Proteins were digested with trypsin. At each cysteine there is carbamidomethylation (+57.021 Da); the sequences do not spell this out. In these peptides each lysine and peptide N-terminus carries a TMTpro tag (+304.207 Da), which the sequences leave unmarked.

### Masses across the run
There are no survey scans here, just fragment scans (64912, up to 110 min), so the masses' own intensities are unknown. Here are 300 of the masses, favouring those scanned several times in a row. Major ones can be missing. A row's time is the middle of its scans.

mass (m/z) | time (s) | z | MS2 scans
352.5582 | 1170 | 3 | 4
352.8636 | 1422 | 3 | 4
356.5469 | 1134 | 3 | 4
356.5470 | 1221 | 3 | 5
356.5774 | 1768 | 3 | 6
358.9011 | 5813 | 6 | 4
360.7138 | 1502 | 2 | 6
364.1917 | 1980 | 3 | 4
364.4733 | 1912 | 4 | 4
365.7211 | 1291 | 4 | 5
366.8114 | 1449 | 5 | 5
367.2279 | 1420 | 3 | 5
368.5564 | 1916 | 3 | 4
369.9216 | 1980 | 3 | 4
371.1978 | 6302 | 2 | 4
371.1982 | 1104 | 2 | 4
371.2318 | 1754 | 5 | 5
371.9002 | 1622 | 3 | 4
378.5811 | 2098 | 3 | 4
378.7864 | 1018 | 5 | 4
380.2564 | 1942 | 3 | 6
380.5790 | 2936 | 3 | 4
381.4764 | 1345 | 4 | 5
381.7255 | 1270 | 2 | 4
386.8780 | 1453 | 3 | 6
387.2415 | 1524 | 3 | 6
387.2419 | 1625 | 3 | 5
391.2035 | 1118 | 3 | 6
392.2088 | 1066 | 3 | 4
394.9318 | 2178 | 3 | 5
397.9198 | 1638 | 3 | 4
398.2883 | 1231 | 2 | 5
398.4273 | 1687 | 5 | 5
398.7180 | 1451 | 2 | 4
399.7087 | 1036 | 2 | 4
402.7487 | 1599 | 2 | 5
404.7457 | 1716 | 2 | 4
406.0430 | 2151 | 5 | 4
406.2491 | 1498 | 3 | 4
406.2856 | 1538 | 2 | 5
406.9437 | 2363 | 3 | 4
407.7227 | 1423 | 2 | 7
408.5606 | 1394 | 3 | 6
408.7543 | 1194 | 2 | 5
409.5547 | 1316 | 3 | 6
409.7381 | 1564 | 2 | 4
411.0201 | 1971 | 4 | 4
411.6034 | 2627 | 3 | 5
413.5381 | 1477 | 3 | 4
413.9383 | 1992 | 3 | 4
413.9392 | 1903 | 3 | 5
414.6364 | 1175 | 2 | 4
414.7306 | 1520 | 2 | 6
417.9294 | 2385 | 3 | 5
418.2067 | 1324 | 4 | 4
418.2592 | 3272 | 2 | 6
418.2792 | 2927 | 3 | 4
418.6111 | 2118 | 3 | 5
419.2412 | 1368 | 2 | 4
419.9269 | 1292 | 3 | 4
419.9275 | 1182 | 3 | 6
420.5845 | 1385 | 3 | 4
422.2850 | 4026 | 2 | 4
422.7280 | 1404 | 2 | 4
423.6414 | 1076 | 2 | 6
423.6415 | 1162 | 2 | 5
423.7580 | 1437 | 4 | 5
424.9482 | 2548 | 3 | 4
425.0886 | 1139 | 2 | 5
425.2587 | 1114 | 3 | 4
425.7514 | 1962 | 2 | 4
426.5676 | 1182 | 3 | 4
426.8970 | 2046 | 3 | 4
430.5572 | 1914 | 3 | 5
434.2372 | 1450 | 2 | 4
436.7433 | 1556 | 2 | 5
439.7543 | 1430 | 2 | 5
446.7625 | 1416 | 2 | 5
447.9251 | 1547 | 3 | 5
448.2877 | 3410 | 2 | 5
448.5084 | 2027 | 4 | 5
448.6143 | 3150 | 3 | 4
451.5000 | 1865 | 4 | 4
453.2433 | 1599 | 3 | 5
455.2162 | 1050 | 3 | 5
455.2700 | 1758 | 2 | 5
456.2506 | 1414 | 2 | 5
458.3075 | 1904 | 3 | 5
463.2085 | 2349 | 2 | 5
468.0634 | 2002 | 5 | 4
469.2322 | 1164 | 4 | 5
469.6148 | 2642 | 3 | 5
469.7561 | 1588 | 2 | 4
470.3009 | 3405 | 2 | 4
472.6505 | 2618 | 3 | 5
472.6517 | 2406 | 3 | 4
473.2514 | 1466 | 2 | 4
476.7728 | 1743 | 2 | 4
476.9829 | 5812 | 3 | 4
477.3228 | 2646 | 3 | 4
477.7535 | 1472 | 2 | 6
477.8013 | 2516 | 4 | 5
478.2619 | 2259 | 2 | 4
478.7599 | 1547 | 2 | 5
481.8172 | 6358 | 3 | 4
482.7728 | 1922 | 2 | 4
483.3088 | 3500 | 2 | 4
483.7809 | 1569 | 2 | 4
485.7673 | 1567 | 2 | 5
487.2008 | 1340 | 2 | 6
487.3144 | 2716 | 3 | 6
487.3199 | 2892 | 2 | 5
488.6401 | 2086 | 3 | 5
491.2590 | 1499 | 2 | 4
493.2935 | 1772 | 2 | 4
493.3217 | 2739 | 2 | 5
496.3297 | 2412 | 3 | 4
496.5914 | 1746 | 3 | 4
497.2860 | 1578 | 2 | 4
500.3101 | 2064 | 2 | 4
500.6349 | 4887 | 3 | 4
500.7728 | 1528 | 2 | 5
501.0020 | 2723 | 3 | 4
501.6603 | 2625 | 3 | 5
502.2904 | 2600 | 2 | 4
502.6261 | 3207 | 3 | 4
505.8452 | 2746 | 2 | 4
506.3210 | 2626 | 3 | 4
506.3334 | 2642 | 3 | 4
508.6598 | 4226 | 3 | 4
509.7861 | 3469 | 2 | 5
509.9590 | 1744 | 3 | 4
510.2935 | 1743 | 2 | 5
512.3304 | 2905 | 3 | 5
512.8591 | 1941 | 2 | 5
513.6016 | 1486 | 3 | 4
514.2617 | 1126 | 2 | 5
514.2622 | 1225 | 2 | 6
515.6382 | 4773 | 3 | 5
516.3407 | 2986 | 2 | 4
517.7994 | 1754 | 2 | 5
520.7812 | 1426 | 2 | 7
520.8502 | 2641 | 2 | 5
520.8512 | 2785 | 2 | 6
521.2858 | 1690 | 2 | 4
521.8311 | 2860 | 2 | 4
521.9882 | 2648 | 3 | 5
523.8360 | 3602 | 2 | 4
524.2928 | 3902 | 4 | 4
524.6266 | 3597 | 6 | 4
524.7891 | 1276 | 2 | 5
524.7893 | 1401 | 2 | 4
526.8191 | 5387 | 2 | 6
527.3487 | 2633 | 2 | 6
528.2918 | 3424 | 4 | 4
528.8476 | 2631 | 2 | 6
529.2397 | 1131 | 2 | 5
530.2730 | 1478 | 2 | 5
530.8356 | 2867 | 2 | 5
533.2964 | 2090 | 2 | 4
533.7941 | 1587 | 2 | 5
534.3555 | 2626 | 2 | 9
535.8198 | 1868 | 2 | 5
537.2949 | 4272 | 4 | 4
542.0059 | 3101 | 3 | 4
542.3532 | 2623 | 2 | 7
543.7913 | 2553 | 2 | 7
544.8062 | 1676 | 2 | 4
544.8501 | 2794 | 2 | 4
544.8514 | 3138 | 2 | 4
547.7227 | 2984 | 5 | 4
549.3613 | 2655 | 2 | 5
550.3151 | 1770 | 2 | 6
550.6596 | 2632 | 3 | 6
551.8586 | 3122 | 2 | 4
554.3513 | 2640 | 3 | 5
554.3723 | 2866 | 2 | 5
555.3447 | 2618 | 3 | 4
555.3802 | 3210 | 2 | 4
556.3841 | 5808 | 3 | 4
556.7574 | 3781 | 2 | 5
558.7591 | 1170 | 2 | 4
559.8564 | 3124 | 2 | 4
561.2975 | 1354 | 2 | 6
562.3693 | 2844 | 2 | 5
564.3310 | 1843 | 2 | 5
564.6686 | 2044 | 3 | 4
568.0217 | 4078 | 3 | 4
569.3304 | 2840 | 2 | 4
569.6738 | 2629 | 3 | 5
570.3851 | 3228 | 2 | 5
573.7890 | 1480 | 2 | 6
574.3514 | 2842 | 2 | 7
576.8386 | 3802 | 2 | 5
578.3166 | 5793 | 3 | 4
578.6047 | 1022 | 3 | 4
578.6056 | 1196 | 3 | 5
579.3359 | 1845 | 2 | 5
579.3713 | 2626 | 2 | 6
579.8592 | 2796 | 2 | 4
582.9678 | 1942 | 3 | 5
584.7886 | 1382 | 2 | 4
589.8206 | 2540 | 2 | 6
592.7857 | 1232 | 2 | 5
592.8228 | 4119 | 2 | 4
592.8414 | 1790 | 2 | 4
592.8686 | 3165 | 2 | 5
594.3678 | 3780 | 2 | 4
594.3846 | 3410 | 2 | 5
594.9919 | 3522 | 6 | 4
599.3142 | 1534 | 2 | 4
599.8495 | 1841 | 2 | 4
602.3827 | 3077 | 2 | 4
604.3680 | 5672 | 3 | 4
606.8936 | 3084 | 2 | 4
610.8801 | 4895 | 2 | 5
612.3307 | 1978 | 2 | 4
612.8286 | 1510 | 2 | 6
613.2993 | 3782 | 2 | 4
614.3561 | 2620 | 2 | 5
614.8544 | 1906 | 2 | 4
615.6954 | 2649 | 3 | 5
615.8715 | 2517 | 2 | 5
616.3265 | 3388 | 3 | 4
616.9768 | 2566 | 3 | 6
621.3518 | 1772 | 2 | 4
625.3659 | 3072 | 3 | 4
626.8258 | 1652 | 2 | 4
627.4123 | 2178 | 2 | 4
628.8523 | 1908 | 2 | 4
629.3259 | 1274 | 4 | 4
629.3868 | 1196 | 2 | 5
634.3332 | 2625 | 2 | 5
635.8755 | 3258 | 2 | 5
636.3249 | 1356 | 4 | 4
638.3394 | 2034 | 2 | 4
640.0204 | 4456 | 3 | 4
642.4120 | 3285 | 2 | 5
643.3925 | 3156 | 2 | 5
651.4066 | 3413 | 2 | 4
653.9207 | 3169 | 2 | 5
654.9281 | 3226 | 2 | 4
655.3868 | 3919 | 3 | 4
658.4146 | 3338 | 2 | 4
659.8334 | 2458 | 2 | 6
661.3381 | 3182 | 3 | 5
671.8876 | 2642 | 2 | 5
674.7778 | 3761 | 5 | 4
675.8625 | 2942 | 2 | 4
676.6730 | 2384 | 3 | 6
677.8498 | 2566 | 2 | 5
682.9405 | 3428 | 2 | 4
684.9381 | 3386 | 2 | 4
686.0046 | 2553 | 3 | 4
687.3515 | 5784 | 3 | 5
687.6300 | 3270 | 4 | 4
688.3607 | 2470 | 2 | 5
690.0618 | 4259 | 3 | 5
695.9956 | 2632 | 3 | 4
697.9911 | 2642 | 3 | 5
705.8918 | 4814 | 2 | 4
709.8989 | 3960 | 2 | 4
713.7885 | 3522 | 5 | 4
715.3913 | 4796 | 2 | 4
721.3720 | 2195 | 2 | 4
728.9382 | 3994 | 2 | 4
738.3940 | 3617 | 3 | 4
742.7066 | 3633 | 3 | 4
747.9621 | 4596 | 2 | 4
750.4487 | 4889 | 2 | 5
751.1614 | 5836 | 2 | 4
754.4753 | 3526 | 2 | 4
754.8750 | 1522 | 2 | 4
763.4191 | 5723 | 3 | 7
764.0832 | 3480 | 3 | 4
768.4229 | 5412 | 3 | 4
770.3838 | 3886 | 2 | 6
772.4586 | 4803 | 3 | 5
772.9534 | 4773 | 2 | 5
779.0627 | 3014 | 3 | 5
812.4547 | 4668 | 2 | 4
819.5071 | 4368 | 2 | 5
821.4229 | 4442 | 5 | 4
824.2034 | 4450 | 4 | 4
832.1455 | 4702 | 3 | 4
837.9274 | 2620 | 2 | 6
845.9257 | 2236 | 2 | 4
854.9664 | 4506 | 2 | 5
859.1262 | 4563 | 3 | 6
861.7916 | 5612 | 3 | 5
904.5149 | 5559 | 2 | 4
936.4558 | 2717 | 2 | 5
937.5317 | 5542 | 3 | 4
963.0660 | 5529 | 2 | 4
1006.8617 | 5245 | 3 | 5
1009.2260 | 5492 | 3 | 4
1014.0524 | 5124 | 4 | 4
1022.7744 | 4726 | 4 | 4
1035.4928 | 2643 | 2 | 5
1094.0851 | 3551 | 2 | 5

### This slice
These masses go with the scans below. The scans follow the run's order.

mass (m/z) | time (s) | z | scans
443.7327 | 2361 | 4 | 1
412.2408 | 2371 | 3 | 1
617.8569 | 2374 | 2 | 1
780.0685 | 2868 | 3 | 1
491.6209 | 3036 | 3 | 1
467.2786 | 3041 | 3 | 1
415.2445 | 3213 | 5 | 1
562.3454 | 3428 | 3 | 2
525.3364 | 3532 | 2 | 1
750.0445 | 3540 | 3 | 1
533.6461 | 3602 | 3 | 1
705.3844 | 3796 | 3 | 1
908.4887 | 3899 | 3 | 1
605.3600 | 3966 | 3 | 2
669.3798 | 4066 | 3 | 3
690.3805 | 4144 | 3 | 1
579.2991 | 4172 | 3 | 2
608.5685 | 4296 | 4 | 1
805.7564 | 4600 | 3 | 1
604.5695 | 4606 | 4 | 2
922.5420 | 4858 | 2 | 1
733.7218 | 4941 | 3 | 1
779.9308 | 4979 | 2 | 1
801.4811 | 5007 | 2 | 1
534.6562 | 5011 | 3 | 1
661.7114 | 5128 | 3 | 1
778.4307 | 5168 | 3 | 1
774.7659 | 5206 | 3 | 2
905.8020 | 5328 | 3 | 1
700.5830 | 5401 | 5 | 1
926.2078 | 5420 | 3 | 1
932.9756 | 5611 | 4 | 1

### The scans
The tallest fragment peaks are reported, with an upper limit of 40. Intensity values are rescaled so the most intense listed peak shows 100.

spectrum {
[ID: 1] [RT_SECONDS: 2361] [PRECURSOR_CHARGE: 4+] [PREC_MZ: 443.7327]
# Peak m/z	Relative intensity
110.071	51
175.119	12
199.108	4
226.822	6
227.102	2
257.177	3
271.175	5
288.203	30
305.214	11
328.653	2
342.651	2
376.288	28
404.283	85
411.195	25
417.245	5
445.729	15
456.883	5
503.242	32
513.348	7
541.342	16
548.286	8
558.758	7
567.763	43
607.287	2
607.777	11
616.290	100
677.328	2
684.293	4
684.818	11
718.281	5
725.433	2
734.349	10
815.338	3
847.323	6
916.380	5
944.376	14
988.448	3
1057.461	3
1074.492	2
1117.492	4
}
Ions assigned:
y1 +R: 175.119
y2 +L: 288.203
y3 +E: 417.245
y4 +M: 548.286
y5 +E: 677.328
y6 +G: 734.349
y7²⁺ +R: 445.729
y8²⁺ +D: 503.242
y9²⁺ +E: 567.763
y10²⁺ +P: 616.290
y10³⁺: 411.195
y11²⁺ +H: 684.818
y11³⁺: 456.883
b1 +V: 404.283
b2 +H: 541.342
b2²⁺: 271.175
y8-NH3: 988.448
y9-NH3: 1117.492
y9-H2O²⁺: 558.758
y10-H2O²⁺: 607.287
y10-NH3²⁺: 607.777
a1: 376.288
a2: 513.348
internal PE-CO: 199.108
internal PE: 227.102
internal PEDRGE: 684.293
imm H: 110.071
tag ion: 305.214
Leading candidate: VHPEDRGEMELR
Match confidence: firm
Could also be: none found

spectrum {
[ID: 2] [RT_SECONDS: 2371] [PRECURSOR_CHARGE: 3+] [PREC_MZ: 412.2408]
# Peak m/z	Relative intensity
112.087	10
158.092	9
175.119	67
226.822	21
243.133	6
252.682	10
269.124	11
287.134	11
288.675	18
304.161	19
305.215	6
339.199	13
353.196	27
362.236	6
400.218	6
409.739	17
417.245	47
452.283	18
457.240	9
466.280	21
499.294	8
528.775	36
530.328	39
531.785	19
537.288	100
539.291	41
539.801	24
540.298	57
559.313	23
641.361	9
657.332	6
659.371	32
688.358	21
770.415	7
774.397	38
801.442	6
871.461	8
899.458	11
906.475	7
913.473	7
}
Ions assigned:
y1 +R: 175.119
y2 +E: 304.161
y3 +L: 417.245
y4 +L: 530.328
y5 +E: 659.371
y6 +D: 774.397
b2²⁺ +RD: 288.675
b3²⁺ +E: 353.196
b4²⁺ +L: 409.739
b5²⁺ +L: 466.280
y1-NH3: 158.092
y2-NH3: 287.134
y3-NH3: 400.218
y5-H2O: 641.361
b2-NH3: 559.313
b3-NH3: 688.358
b4-NH3: 801.442
internal EL: 243.133
imm R-NH3: 112.087
tag ion: 305.215
Leading candidate: RDELLER
Match confidence: firm
Could also be: none found

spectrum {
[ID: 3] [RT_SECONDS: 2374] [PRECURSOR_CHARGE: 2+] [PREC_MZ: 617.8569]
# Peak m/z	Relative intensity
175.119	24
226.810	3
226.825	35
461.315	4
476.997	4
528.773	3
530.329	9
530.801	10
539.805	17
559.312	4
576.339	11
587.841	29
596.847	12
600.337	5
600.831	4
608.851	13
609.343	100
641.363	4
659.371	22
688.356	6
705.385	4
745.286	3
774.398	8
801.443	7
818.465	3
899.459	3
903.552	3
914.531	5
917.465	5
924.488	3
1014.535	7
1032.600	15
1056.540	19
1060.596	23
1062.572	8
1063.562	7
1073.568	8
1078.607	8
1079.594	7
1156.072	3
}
Same neutral mass as scan 2, at another charge and at about the same time. Recurring here: scan 2's y1, y4, y5 and y6.
Ions assigned:
y1 +R: 175.119
y4 +LLE: 530.329
y5 +E: 659.371
y6 +D: 774.398
b1 +R: 461.315
b2 +D: 576.339
b3 +E: 705.385
b4 +L: 818.465
b6 +LE: 1060.596
b6²⁺: 530.801
y5-H2O: 641.363
b2-NH3: 559.312
b3-NH3: 688.356
b4-NH3: 801.443
b5-NH3: 914.531
a6: 1032.600
parent-H2O²⁺: 608.851
parent-NH3²⁺: 609.343
Leading candidate: RDELLER
Match confidence: firm
Could also be: none found

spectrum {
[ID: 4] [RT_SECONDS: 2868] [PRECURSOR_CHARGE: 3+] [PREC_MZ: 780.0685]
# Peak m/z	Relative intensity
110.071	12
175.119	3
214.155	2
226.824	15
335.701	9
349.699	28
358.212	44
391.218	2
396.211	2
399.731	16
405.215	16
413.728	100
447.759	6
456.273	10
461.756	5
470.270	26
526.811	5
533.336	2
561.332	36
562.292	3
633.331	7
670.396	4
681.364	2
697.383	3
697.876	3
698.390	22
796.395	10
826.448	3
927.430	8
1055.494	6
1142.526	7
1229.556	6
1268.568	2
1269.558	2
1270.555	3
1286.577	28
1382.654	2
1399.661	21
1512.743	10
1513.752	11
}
Ions assigned:
y1 +R: 175.119
y5: 562.292
y6 +A: 633.331
y7 +Y: 796.395
y8 +M: 927.430
y9 +Q: 1055.494
y10 +S: 1142.526
y11 +S: 1229.556
y12 +G: 1286.577
y13 +I: 1399.661
y14 +I: 1512.743
b3 +AAN: 561.332
b4 +H: 698.390
b4²⁺: 349.699
b5 +Q: 826.448
b5²⁺: 413.728
b6²⁺ +I: 470.270
b7²⁺ +I: 526.811
y12-H2O: 1268.568
y12-NH3: 1269.558
b4-NH3: 681.364
b5-NH3²⁺: 405.215
b6-NH3²⁺: 461.756
b11-H2O²⁺: 697.383
b11-NH3²⁺: 697.876
a3: 533.336
a4: 670.396
imm H: 110.071
y12-NH3 isotope: 1270.555
y14 isotope: 1513.752
Leading candidate: AANHQIIGSSQMYATAQSR
Match confidence: firm
Could also be: none found

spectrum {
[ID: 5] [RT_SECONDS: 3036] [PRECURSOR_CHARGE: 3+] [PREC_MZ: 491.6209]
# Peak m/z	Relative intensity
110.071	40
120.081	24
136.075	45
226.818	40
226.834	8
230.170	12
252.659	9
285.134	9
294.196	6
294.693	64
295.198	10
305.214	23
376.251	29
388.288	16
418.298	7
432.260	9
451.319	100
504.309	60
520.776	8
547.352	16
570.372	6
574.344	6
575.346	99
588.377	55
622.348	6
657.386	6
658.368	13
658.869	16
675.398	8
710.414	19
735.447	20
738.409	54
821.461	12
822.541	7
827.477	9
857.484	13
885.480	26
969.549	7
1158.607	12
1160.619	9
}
Ions assigned:
y1 +K: 451.319
y2 +H: 588.377
y2²⁺: 294.693
y3 +F: 735.447
y5 +AY: 969.549
b1 +A: 376.251
b2 +Q: 504.309
b3 +A: 575.346
b4 +Y: 738.409
b5 +F: 885.480
a3: 547.352
a4: 710.414
a5: 857.484
internal FH: 285.134
imm H: 110.071
imm F: 120.081
imm Y: 136.075
tag ion: 305.214
Leading candidate: AQAYFHK
Match confidence: firm
Could also be: none found

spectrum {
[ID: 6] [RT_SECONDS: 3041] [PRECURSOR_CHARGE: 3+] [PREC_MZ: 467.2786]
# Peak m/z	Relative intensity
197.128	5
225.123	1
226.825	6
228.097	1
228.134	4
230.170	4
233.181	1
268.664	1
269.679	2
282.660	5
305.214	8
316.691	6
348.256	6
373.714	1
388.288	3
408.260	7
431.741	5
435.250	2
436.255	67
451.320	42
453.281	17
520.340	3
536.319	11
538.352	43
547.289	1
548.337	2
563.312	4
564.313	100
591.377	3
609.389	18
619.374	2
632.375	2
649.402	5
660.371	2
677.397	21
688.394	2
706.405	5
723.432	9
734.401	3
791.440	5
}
Ions assigned:
y1 +K: 451.320
y2 +S: 538.352
y2²⁺: 269.679
y3 +A: 609.389
y4 +N: 723.432
b1 +M: 436.255
b2 +Q: 564.313
b3 +I: 677.397
b4 +N: 791.440
y2-H2O: 520.340
y3-H2O: 591.377
y4-NH3: 706.405
b2-NH3: 547.289
b3-NH3: 660.371
a1: 408.260
a2: 536.319
a3: 649.402
internal IN: 228.134
tag ion: 305.214
Leading candidate: MQINASK
Match confidence: firm
Could also be: none found

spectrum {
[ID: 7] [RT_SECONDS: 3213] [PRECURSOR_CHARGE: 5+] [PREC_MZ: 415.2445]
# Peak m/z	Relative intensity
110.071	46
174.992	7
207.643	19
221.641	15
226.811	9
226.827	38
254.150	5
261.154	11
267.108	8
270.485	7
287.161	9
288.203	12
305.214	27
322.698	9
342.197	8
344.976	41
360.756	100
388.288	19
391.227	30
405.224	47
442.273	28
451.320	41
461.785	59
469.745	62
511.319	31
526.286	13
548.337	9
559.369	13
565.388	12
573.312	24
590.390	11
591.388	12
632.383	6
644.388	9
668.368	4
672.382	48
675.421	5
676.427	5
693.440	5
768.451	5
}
Ions assigned:
y1 +K: 451.320
y3²⁺ +LR: 360.756
y5²⁺ +SN[+0.9840]: 461.785
y6²⁺ +V: 511.319
y8²⁺ +EL: 632.383
b1 +H: 442.273
b1²⁺: 221.641
b2 +M: 573.312
b2²⁺: 287.161
b3 +V: 672.382
b4²⁺ +H: 405.224
b4³⁺: 270.485
b5²⁺ +E: 469.745
b6²⁺ +L: 526.286
y2-NH3: 590.390
a3: 644.388
internal HE: 267.108
imm H: 110.071
tag ion: 305.214
Leading candidate: HMVHELVSN[+0.9840]LRK
Match confidence: good
Could also be: none found

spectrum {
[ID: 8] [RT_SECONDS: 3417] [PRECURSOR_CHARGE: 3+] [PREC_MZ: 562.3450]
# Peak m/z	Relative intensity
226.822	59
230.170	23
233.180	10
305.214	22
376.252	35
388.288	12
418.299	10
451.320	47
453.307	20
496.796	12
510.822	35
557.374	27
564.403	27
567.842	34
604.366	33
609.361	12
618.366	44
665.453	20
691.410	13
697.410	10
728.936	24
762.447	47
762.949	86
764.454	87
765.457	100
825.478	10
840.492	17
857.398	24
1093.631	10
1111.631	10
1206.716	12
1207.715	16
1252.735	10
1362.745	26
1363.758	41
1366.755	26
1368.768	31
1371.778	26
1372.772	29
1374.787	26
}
Ions assigned:
y1 +K: 451.320
y2 +L: 564.403
y3 +T: 665.453
y7: 1111.631
b1 +L: 418.299
y7-H2O: 1093.631
b2-NH3: 557.374
b5-NH3: 840.492
tag ion: 305.214
Leading candidate: LRPEGYTLK
Match confidence: good
Could also be: none found

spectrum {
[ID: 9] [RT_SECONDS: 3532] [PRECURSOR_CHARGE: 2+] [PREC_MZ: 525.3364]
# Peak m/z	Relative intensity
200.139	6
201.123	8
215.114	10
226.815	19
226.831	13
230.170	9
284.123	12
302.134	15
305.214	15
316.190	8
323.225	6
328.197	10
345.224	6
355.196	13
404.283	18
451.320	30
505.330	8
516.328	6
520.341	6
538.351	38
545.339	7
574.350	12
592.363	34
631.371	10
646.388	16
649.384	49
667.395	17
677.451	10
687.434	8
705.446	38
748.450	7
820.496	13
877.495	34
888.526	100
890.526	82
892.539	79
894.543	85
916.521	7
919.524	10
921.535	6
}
Ions assigned:
y3 +IGR: 345.224
y5 +SI: 545.339
y6 +T: 646.388
b1 +V: 404.283
b2 +T: 505.330
b3 +S: 592.363
b4 +I: 705.446
y2-NH3: 215.114
y3-NH3: 328.197
b3-H2O: 574.350
b4-H2O: 687.434
a4: 677.451
parent-H2O²⁺: 516.328
tag ion: 305.214
Leading candidate: VTSIIGR
Match confidence: good
Could also be: none found

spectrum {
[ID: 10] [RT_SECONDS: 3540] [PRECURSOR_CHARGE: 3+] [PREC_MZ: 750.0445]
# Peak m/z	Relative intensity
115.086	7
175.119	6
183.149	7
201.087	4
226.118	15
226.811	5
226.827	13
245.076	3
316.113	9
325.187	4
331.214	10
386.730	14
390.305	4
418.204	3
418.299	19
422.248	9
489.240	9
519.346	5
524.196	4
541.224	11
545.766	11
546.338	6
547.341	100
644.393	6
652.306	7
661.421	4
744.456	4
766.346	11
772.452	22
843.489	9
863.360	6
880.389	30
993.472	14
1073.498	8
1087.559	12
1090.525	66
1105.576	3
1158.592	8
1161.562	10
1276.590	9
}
Ions assigned:
y1 +R: 175.119
y3 +NE: 418.204
y4 +A: 489.240
y5 +Y: 652.306
y6 +N: 766.346
y7 +N: 880.389
y8 +L: 993.472
y9 +P: 1090.525
y9²⁺: 545.766
y10 +A: 1161.562
y11 +D: 1276.590
b1 +L: 418.299
b2 +E: 547.341
b3 +P: 644.393
b4 +Q: 772.452
b5 +A: 843.489
b7 +ED: 1087.559
b8 +A: 1158.592
y7-NH3: 863.360
y9-NH3: 1073.498
a1: 390.305
a2: 519.346
a4: 744.456
internal AE: 201.087
internal PQ: 226.118
internal ED: 245.076
internal AED: 316.113
internal PLN: 325.187
internal PQAED: 541.224
Leading candidate: LEPQAEDAPLNNYANER
Match confidence: firm
Could also be: none found

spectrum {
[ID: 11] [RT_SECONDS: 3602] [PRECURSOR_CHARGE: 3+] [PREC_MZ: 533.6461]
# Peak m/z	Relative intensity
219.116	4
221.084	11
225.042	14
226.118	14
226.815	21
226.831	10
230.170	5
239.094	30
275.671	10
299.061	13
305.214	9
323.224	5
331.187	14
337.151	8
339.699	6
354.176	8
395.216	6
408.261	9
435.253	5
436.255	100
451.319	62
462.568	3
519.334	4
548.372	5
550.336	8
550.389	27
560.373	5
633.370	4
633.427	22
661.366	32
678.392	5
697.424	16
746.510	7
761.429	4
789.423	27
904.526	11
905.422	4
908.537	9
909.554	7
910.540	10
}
Ions assigned:
y1 +K: 451.319
y2 +V: 550.389
y3 +M[+15.9949]: 697.424
b1 +M: 436.255
b3 +PQ: 661.366
b4 +Q: 789.423
y3-CH4SO: 633.427
y4-CH4SO: 746.510
a1: 408.261
a3: 633.370
a4: 761.429
internal PQ: 226.118
internal PQQ: 354.176
tag ion: 305.214
Leading candidate: MPQQIM[+15.9949]VK
Match confidence: firm
Could also be: none found

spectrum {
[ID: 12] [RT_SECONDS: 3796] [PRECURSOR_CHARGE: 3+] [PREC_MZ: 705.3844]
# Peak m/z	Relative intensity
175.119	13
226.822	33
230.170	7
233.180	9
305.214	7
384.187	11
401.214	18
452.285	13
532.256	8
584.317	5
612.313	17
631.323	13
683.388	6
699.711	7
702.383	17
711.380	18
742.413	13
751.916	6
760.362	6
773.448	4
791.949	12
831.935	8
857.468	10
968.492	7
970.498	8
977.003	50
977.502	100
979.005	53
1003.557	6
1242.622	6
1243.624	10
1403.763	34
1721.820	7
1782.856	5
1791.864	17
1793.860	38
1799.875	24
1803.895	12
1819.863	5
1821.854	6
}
Ions assigned:
y1 +R: 175.119
y3 +PE: 401.214
y4 +M: 532.256
y5 +V: 631.323
y6 +E: 760.362
y9 +PNK: 1403.763
y9²⁺: 702.383
y10²⁺ +V: 751.916
y11²⁺ +C: 831.935
b1 +F: 452.285
b2 +C: 612.313
b3 +V: 711.380
b7²⁺: 742.413
b8²⁺ +V: 791.949
b9²⁺ +M: 857.468
y3-NH3: 384.187
a2: 584.317
a3: 683.388
parent-NH3³⁺: 699.711
internal PNKE: 773.448
internal PNKEVM: 1003.557
tag ion: 305.214
Leading candidate: FCVPNKEVMPER
Match confidence: firm
Could also be: none found

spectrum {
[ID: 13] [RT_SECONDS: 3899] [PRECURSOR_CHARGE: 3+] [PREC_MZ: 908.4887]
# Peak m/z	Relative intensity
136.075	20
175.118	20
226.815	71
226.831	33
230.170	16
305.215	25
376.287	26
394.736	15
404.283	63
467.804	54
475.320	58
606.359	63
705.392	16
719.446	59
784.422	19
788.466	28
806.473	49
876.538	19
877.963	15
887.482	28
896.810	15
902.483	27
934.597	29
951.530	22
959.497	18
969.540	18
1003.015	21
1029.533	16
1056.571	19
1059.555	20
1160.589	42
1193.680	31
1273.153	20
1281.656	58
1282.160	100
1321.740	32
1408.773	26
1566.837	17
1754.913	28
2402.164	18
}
Ions assigned:
y1 +R: 175.118
y5: 934.597
y5²⁺: 467.804
y8 +GSD: 1193.680
y10 +GA: 1321.740
y11 +S: 1408.773
y13 +GT: 1566.837
y15 +ST: 1754.913
y15²⁺: 877.963
y16²⁺ +Y: 959.497
y17²⁺ +S: 1003.015
y18²⁺ +L: 1059.555
y20²⁺ +AM: 1160.589
b1 +V: 404.283
b2 +A: 475.320
b3 +M: 606.359
b4 +L: 719.446
b5 +S: 806.473
b6 +Y: 969.540
b7 +S: 1056.571
b5-H2O: 788.466
b6-H2O: 951.530
a1: 376.287
parent-H2O³⁺: 902.483
imm Y: 136.075
tag ion: 305.215
Leading candidate: VAMLSYSTGTSGAGSDVEKVR
Match confidence: firm
Could also be: none found

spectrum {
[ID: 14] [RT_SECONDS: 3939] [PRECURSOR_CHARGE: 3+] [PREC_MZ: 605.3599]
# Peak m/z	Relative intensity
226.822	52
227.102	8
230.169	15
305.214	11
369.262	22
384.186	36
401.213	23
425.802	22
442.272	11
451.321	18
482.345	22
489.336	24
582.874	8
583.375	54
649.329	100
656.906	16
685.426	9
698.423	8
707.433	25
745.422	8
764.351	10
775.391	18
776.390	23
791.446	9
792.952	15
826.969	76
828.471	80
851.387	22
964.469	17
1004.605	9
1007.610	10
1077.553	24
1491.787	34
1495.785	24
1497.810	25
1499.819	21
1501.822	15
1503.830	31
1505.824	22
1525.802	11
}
Ions assigned:
y3 +PER: 401.213
y5 +FT: 649.329
y6 +D: 764.351
y7 +S: 851.387
y8 +I: 964.469
y9 +L: 1077.553
b1²⁺ +K: 369.262
b2²⁺ +L: 425.802
b3²⁺ +I: 482.345
b5²⁺ +SD: 583.375
b6²⁺ +F: 656.906
b7²⁺ +T: 707.433
y3-NH3: 384.186
b7-H2O²⁺: 698.423
internal PE: 227.102
tag ion: 305.214
Leading candidate: KLISDFTPER
Match confidence: firm
Could also be: none found

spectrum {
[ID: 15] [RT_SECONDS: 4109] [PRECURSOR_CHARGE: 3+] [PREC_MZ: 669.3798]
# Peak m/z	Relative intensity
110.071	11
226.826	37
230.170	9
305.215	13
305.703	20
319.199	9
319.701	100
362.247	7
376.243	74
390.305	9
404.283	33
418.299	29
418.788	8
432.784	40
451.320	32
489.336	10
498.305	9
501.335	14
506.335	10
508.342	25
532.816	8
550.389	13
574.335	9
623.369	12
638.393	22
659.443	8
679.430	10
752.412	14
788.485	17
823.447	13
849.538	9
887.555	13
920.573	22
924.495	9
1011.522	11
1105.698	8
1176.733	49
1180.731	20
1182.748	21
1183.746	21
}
Ions assigned:
y1 +K: 451.320
y2 +G: 508.342
y3 +D: 623.369
y4 +E: 752.412
y5 +A: 823.447
y6 +T: 924.495
y7 +S: 1011.522
b1 +V: 404.283
b2 +P: 501.335
b3 +H: 638.393
b3²⁺: 319.701
b4²⁺ +L: 376.243
b5²⁺ +L: 432.784
b6²⁺ +M: 498.305
b7-H2O²⁺: 532.816
imm H: 110.071
tag ion: 305.215
Leading candidate: VPHLLMSTAEDGK
Match confidence: firm
Could also be: none found
Another precursor seems to contribute: IAGLEVK, 2+, precursor 669.44. Ions: b2 489.336, y2 550.389, b4 659.443, y3 679.430, b5 788.485, y5 849.538, b6 887.555, y6 920.573

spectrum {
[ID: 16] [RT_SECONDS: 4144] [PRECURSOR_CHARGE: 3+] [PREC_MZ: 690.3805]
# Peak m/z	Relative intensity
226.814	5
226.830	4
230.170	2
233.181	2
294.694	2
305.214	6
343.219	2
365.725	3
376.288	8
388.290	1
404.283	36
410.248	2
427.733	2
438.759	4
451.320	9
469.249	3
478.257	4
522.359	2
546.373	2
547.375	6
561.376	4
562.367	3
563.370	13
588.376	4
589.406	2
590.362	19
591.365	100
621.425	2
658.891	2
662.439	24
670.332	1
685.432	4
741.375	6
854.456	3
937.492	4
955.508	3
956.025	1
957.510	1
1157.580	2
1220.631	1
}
Ions assigned:
y1 +K: 451.320
y2 +H: 588.376
y2²⁺: 294.694
y3 +P: 685.432
y3²⁺: 343.219
b3 +DYS: 670.332
b4 +A: 741.375
b5 +I: 854.456
b6 +T: 955.508
b8 +MA: 1157.580
b6-H2O: 937.492
tag ion: 305.214
Leading candidate: DYSAITMAINPHK
Match confidence: good
Could also be: none found

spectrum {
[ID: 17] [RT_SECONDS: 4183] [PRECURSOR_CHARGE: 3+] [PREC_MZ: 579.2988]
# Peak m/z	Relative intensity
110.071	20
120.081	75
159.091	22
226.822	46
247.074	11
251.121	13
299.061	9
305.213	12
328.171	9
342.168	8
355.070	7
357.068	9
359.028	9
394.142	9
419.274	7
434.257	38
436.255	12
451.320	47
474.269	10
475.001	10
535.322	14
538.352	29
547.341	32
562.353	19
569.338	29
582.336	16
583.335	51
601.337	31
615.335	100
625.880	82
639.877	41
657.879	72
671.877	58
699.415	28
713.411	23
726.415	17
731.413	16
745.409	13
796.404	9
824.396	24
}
Ions assigned:
y1 +K: 451.320
y2 +S: 538.352
y4 +GM: 726.415
b1 +M: 436.255
b2 +V: 535.322
b4 +CE: 824.396
a4: 796.404
imm W: 159.091
tag ion: 305.213
Leading candidate: MVCEWGMSK
Match confidence: firm
Could also be: none found

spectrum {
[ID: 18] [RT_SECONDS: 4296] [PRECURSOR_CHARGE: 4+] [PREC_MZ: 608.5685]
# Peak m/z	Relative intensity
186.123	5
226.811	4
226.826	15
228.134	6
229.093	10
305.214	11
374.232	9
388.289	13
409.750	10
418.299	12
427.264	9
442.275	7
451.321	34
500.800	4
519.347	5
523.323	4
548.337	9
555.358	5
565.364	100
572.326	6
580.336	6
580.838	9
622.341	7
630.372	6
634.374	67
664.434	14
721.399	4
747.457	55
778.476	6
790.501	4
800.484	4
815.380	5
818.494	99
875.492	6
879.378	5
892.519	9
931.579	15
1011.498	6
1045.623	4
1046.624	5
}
Ions assigned:
y7: 879.378
b1 +H: 442.275
b2 +I: 555.358
b5²⁺ +LAN: 427.264
b6²⁺ +F: 500.800
b8²⁺ +EN: 622.341
y7-CH4SO: 815.380
y9-CH4SO: 1011.498
tag ion: 305.214
Leading candidate: HILANFENLPVAGEYM[+15.9949]HR
Match confidence: good
Could also be: none found
Another precursor seems to contribute: LTDLAINNVNK, 3+, precursor 608.37. Ions: y1 451.321, b2 519.347, y2 565.364, b3 634.374, y3 664.434, b4 747.457, y4 778.476, b5 818.494, y5 892.519, b6 931.579, b7 1045.623

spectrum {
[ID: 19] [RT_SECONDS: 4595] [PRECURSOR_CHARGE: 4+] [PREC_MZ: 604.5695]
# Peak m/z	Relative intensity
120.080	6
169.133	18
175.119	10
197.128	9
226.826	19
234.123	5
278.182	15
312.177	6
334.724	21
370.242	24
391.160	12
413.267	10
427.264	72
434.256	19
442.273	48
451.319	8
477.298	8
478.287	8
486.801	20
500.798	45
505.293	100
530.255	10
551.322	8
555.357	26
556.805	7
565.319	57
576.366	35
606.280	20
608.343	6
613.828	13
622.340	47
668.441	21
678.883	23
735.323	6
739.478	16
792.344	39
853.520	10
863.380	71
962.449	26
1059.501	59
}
Against scan 18, this peptide measures about 16.00 Da lighter. The peaks in common include that scan's b1, b2, b5²⁺, b6²⁺ and b8²⁺. Moved by the same mass: that scan's y7 to 863.380.
Ions assigned:
y1 +R: 175.119
y2 +H: 312.177
y4 +YM: 606.280
y5 +E: 735.323
y6 +G: 792.344
y7 +A: 863.380
y8 +V: 962.449
y9 +P: 1059.501
y9²⁺: 530.255
b1 +H: 442.273
b2 +I: 555.357
b2²⁺: 278.182
b3 +L: 668.441
b3²⁺: 334.724
b4 +A: 739.478
b4²⁺: 370.242
b5 +N: 853.520
b5²⁺: 427.264
b6²⁺ +F: 500.798
b7²⁺ +E: 565.319
b8²⁺ +N: 622.340
b9²⁺ +L: 678.883
b7-NH3²⁺: 556.805
b8-NH3²⁺: 613.828
internal PV-CO: 169.133
internal PV: 197.128
internal NFE: 391.160
imm F: 120.080
Leading candidate: HILANFENLPVAGEYMHR
Match confidence: firm
Could also be: none found

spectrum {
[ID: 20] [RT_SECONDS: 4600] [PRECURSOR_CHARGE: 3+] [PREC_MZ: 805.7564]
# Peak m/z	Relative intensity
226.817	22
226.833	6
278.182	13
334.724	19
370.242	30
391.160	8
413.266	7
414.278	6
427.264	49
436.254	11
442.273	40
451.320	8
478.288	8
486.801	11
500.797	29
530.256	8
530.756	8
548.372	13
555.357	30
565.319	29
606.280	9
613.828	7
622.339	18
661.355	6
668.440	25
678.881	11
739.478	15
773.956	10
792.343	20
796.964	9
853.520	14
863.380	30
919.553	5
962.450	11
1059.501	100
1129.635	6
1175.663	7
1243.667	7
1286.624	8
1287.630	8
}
Same neutral mass as scan 19, at another charge and at about the same time. The peaks in common include that scan's b8²⁺, b9²⁺, y4, y6, y7, y8, y9 and y9²⁺.
Ions assigned:
y4: 606.280
y6 +GE: 792.343
y7 +A: 863.380
y8 +V: 962.450
y9 +P: 1059.501
y9²⁺: 530.256
y11 +NL: 1286.624
b1 +H: 442.273
b2 +I: 555.357
b2²⁺: 278.182
b3 +L: 668.440
b3²⁺: 334.724
b4 +A: 739.478
b4²⁺: 370.242
b5 +N: 853.520
b5²⁺: 427.264
b6²⁺ +F: 500.797
b7 +E: 1129.635
b7²⁺: 565.319
b8 +N: 1243.667
b8²⁺: 622.339
b9²⁺ +L: 678.881
b8-NH3²⁺: 613.828
a1: 414.278
internal NFE: 391.160
y9²⁺ isotope: 530.756
y11 isotope: 1287.630
Leading candidate: HILANFENLPVAGEYMHR
Match confidence: firm
Could also be: none found

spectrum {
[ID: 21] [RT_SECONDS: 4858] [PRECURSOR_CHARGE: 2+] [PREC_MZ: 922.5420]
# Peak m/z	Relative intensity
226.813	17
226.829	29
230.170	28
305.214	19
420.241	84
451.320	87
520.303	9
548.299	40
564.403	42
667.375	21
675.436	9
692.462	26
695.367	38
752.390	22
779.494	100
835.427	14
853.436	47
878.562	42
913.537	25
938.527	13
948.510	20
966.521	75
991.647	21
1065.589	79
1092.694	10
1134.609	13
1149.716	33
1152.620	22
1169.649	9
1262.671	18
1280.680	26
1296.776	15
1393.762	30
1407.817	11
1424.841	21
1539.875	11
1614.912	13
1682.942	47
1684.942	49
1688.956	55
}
Ions assigned:
y1 +K: 451.320
y2 +L: 564.403
y3 +Q: 692.462
y4 +S: 779.494
y5 +V: 878.562
y6 +L: 991.647
y7 +T: 1092.694
y8 +G: 1149.716
y9 +F: 1296.776
y10 +Q: 1424.841
b1 +D: 420.241
b2 +Q: 548.299
b3 +F: 695.367
b4 +G: 752.390
b5 +T: 853.436
b6 +L: 966.521
b7 +V: 1065.589
b8 +S: 1152.620
b9 +Q: 1280.680
b10 +L: 1393.762
y3-NH3: 675.436
y10-NH3: 1407.817
b5-H2O: 835.427
b6-H2O: 948.510
b8-H2O: 1134.609
b9-H2O: 1262.671
a2: 520.303
a3: 667.375
a6: 938.527
parent-H2O²⁺: 913.537
tag ion: 305.214
Leading candidate: DQFGTLVSQLK
Match confidence: firm
Could also be: none found

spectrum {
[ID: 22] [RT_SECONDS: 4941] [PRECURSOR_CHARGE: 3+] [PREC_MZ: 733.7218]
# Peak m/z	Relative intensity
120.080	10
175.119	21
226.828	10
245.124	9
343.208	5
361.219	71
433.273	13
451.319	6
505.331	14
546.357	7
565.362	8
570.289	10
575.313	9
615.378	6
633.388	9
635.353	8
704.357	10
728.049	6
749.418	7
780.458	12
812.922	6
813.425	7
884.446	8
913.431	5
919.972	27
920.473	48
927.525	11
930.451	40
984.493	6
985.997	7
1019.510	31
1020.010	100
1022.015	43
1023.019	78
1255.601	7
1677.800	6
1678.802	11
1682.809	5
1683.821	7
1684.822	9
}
Ions assigned:
y1 +R: 175.119
y3 +VS: 361.219
y5 +VD: 575.313
y6 +E: 704.357
y8 +PE: 930.451
b1 +Q: 433.273
b2 +L: 546.357
b3 +S: 633.388
b4 +F: 780.458
b5 +F: 927.525
b7²⁺ +WR: 635.353
b10²⁺ +PEE: 812.922
b12²⁺ +VD: 919.972
y2-NH3: 245.124
y3-H2O: 343.208
y8-NH3: 913.431
y10-NH3: 1255.601
b3-H2O: 615.378
parent-NH3³⁺: 728.049
imm F: 120.080
b10²⁺ isotope: 813.425
b12²⁺ isotope: 920.473
Leading candidate: QLSFFWRPEEVDVSR
Match confidence: firm
Could also be: none found

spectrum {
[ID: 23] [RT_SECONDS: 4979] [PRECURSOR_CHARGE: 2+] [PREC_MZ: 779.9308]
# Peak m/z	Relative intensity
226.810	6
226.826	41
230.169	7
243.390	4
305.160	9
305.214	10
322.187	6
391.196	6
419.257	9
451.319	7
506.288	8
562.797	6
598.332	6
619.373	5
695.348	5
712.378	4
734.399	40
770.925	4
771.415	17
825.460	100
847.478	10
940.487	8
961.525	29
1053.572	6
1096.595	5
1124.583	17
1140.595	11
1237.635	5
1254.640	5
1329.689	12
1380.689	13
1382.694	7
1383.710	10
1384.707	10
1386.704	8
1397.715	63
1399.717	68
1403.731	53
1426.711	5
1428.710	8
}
Ions assigned:
y2 +FR: 322.187
y4 +YI: 598.332
y5 +N: 712.378
y6 +L: 825.460
y7 +D: 940.487
y8 +L: 1053.572
y9 +S: 1140.595
b1 +N: 419.257
b2 +S: 506.288
b3 +L: 619.373
b4 +D: 734.399
b5 +L: 847.478
b6 +N: 961.525
b7 +Y: 1124.583
y2-NH3: 305.160
y5-NH3: 695.348
a7: 1096.595
parent-H2O²⁺: 770.925
parent-NH3²⁺: 771.415
internal LNY: 391.196
tag ion: 305.214
Leading candidate: NSLDLNYIFR
Match confidence: firm
Could also be: none found

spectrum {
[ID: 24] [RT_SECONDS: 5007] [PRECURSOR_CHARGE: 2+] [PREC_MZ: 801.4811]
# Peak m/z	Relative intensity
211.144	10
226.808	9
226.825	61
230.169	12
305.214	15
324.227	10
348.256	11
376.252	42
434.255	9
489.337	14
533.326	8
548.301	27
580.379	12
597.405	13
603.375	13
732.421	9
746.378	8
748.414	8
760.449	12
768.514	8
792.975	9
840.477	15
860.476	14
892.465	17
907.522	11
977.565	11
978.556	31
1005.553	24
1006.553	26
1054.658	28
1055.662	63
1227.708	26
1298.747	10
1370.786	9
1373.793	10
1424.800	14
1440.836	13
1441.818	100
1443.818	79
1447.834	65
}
Ions assigned:
y5: 597.405
y10: 1054.658
b1 +A: 376.252
b3 +GD: 548.301
b5 +SL: 748.414
b7 +SG: 892.465
b8 +L: 1005.553
y5-NH3: 580.379
a1: 348.256
parent-NH3²⁺: 792.975
internal LPL: 324.227
tag ion: 305.214
b8 isotope: 1006.553
Leading candidate: AGDSLSGLPLLVR
Match confidence: good
Could also be: none found

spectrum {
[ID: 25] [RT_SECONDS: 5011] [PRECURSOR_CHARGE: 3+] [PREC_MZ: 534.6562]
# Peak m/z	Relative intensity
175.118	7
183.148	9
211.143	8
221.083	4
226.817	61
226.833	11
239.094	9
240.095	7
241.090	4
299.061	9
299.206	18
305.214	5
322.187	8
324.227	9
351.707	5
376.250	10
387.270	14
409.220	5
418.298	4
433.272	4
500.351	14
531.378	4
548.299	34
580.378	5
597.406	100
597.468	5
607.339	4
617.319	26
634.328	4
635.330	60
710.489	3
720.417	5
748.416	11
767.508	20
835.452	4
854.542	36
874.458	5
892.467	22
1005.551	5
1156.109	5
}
Same neutral mass as scan 24, at another charge and at about the same time. Recurring here: that scan's b1, b3, b5, b7, b8 and y5.
Ions assigned:
y1 +R: 175.118
y3 +LV: 387.270
y4 +L: 500.351
y5 +P: 597.406
y5²⁺: 299.206
y6 +L: 710.489
y7 +G: 767.508
y8 +S: 854.542
b1 +A: 376.250
b2 +G: 433.272
b3 +D: 548.299
b4 +S: 635.330
b5 +L: 748.416
b6 +S: 835.452
b7 +G: 892.467
b8 +L: 1005.551
y5-NH3: 580.378
b4-H2O: 617.319
b7-H2O: 874.458
a4: 607.339
a5: 720.417
internal LP-CO: 183.148
internal LP: 211.143
internal LPL: 324.227
tag ion: 305.214
Leading candidate: AGDSLSGLPLLVR
Match confidence: firm
Could also be: none found

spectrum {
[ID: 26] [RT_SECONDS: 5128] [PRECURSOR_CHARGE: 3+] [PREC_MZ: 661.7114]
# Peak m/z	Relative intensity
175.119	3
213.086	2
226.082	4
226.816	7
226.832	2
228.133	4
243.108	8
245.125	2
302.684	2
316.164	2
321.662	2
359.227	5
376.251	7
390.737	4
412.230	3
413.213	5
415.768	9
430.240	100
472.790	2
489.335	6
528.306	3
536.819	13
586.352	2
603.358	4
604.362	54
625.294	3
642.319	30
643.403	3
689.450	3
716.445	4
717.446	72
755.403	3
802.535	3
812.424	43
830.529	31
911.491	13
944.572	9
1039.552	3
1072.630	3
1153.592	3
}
Ions assigned:
y1 +R: 175.119
y4 +PAS: 430.240
y6 +PD: 642.319
y6²⁺: 321.662
y7 +I: 755.403
y8 +G: 812.424
y9 +V: 911.491
y10 +Q: 1039.552
y11 +N: 1153.592
b1 +A: 376.251
b2 +I: 489.335
b3 +D: 604.362
b4 +L: 717.446
b5 +L: 830.529
b6 +N: 944.572
b7 +Q: 1072.630
y2-NH3: 245.125
y3-NH3: 316.164
y4-H2O: 412.230
y4-NH3: 413.213
y6-NH3: 625.294
b3-H2O: 586.352
a4: 689.450
a5: 802.535
internal PD: 213.086
internal LN: 228.133
internal NQ: 243.108
Leading candidate: AIDLLNQVGIPDPASR
Match confidence: firm
Could also be: none found

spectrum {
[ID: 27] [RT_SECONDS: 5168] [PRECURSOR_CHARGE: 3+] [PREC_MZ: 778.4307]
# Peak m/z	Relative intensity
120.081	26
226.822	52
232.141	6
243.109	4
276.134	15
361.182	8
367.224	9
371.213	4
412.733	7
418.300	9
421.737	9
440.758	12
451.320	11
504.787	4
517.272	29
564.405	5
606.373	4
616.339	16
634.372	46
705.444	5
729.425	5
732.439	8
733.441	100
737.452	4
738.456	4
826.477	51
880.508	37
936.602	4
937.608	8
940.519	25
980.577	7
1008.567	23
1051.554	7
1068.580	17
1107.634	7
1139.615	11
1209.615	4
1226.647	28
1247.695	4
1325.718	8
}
Ions assigned:
y2 +GR: 232.141
y3 +E: 361.182
y5 +GV: 517.272
y6 +V: 616.339
y7 +L: 729.425
y8 +P: 826.477
y9 +N: 940.519
y10 +Q: 1068.580
y11 +A: 1139.615
y12 +S: 1226.647
y13 +V: 1325.718
b1 +L: 418.300
b3 +SE: 634.372
b4 +V: 733.441
b5 +F: 880.508
b6 +Q: 1008.567
b7 +V: 1107.634
y10-NH3: 1051.554
y12-NH3: 1209.615
b9-H2O: 1247.695
a3: 606.373
a4: 705.444
a6: 980.577
internal QN: 243.109
internal FQ: 276.134
imm F: 120.081
Leading candidate: LSEVFQVSAQNPLVGVEGR
Match confidence: firm
Could also be: none found

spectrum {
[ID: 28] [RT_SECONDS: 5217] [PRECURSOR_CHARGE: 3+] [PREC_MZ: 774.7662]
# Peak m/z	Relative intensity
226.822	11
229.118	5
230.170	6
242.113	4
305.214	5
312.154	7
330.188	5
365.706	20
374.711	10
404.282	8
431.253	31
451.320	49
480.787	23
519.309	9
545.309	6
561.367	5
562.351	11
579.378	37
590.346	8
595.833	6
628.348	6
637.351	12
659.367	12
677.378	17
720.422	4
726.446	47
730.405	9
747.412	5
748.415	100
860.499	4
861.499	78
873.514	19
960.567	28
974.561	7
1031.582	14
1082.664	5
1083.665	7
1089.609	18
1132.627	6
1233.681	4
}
Ions assigned:
y1 +K: 451.320
y2 +Q: 579.378
y3 +F: 726.446
y4 +F: 873.514
y5 +T: 974.561
y6 +G: 1031.582
y7 +T: 1132.627
y8 +T: 1233.681
b1 +V: 404.282
b2 +D: 519.309
b3 +A: 590.346
b4 +S: 677.378
b5 +A: 748.415
b6 +I: 861.499
b7 +V: 960.567
b8 +E: 1089.609
y2-H2O: 561.367
b4-H2O: 659.367
b5-H2O: 730.405
a3: 562.351
a5: 720.422
internal VE: 229.118
tag ion: 305.214
Leading candidate: VDASAIVETTGTFFQK
Match confidence: firm
Could also be: none found

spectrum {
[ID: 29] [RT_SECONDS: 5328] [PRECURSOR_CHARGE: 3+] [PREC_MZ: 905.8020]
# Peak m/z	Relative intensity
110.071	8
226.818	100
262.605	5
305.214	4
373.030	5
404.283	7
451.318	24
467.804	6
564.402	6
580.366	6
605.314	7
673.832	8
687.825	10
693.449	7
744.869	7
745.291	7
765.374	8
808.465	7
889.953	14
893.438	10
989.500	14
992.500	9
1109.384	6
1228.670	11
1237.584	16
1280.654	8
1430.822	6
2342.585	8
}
Ions assigned:
y1 +K: 451.318
y2 +E: 580.366
y3 +L: 693.449
y4 +D: 808.465
y8: 1228.670
b1 +V: 404.283
b4 +DMD: 765.374
b5 +Q: 893.438
b6 +V: 992.500
b8 +MN: 1237.584
b9²⁺ +H: 687.825
imm H: 110.071
tag ion: 305.214
Leading candidate: VDMDQVMNHLFATTDLEK
Match confidence: firm
Could also be: none found

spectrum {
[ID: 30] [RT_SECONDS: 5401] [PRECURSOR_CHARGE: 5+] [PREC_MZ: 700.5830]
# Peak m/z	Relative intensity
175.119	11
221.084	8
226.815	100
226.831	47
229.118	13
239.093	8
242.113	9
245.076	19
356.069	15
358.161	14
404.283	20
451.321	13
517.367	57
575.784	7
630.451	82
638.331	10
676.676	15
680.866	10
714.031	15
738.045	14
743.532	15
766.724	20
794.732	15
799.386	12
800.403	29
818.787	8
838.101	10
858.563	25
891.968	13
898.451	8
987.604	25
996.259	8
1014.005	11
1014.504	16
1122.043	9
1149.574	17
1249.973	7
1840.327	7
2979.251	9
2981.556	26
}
Ions assigned:
y1 +R: 175.119
y5³⁺: 229.118
y6 +N: 799.386
y7 +V: 898.451
y12²⁺: 891.968
y14²⁺ +DE: 1014.005
y15³⁺ +L: 714.031
y17³⁺ +SA: 766.724
y18³⁺ +T: 800.403
y19³⁺ +I: 838.101
b1 +V: 404.283
b2 +L: 517.367
b3 +L: 630.451
b4 +L: 743.532
b5 +D: 858.563
b6 +E: 987.604
internal DE: 245.076
internal LDE: 358.161
y14²⁺ isotope: 1014.504
Leading candidate: VLLLDEITSALDESNKHNVNEMIHR
Match confidence: firm
Could also be: none found

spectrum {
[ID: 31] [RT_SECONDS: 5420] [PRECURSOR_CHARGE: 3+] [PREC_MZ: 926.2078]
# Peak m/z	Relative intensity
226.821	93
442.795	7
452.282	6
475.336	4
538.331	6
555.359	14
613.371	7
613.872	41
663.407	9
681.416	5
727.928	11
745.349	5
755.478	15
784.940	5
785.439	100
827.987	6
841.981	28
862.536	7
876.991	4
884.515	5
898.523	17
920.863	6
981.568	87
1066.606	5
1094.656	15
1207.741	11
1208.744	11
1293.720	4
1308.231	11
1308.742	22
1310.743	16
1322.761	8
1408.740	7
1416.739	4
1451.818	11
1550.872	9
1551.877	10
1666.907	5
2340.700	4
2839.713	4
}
Ions assigned:
y5: 555.359
y7 +SL: 755.478
y8 +E: 884.515
y9 +P: 981.568
y10 +L: 1094.656
y11 +I: 1207.741
y12 +D: 1322.761
y13 +E: 1451.818
y14 +V: 1550.872
b1 +F: 452.282
b2²⁺ +K: 442.795
b5²⁺ +LND: 613.872
b6²⁺ +V: 663.407
b7²⁺ +E: 727.928
b8²⁺ +D: 785.439
b9²⁺ +I: 841.981
b10²⁺ +L: 898.523
y5-NH3: 538.331
b8-H2O: 1551.877
y11 isotope: 1208.744
Leading candidate: FKLNDVEDILPESLPLGIR
Match confidence: firm
Could also be: none found

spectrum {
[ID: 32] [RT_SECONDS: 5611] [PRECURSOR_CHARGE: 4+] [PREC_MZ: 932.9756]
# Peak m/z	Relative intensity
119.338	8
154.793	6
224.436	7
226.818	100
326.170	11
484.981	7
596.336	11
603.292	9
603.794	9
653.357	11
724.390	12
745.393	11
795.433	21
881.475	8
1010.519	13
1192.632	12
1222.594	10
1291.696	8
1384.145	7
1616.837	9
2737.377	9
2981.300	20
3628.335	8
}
Ions assigned:
y8: 1192.632
y9 +V: 1291.696
y14²⁺: 881.475
b3 +YGA: 596.336
b4 +G: 653.357
b5 +A: 724.390
b6 +A: 795.433
b8 +TN: 1010.519
b10 +PD: 1222.594
internal PEV: 326.170
Leading candidate: YGAGAATNPDPEVFSWAATQVVTAMEATHK
Match confidence: good
Could also be: none found

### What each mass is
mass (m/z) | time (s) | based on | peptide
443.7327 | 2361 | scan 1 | VHPEDRGEMELR
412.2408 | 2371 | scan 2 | RDELLER
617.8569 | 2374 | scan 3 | RDELLER
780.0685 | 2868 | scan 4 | AANHQIIGSSQMYATAQSR
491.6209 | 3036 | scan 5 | AQAYFHK
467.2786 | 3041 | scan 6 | MQINASK
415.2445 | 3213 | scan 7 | HMVHELVSN[+0.9840]LRK
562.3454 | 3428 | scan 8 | LRPEGYTLK
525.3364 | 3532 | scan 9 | VTSIIGR
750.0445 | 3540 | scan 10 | LEPQAEDAPLNNYANER
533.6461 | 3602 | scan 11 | MPQQIM[+15.9949]VK
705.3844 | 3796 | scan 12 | FCVPNKEVMPER
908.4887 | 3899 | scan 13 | VAMLSYSTGTSGAGSDVEKVR
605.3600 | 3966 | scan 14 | KLISDFTPER
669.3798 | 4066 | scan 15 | VPHLLMSTAEDGK
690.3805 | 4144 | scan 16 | DYSAITMAINPHK
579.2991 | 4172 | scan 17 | MVCEWGMSK
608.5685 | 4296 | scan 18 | HILANFENLPVAGEYM[+15.9949]HR
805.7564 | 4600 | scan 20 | HILANFENLPVAGEYMHR
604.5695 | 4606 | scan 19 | HILANFENLPVAGEYMHR
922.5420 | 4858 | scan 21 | DQFGTLVSQLK
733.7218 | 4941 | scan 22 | QLSFFWRPEEVDVSR
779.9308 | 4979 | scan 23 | NSLDLNYIFR
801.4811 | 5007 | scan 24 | AGDSLSGLPLLVR
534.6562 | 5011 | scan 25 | AGDSLSGLPLLVR
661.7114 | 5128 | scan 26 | AIDLLNQVGIPDPASR
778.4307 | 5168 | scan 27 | LSEVFQVSAQNPLVGVEGR
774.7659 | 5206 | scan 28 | VDASAIVETTGTFFQK
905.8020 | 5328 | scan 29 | VDMDQVMNHLFATTDLEK
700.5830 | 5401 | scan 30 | VLLLDEITSALDESNKHNVNEMIHR
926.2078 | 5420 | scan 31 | FKLNDVEDILPESLPLGIR
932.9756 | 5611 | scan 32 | YGAGAATNPDPEVFSWAATQVVTAMEATHK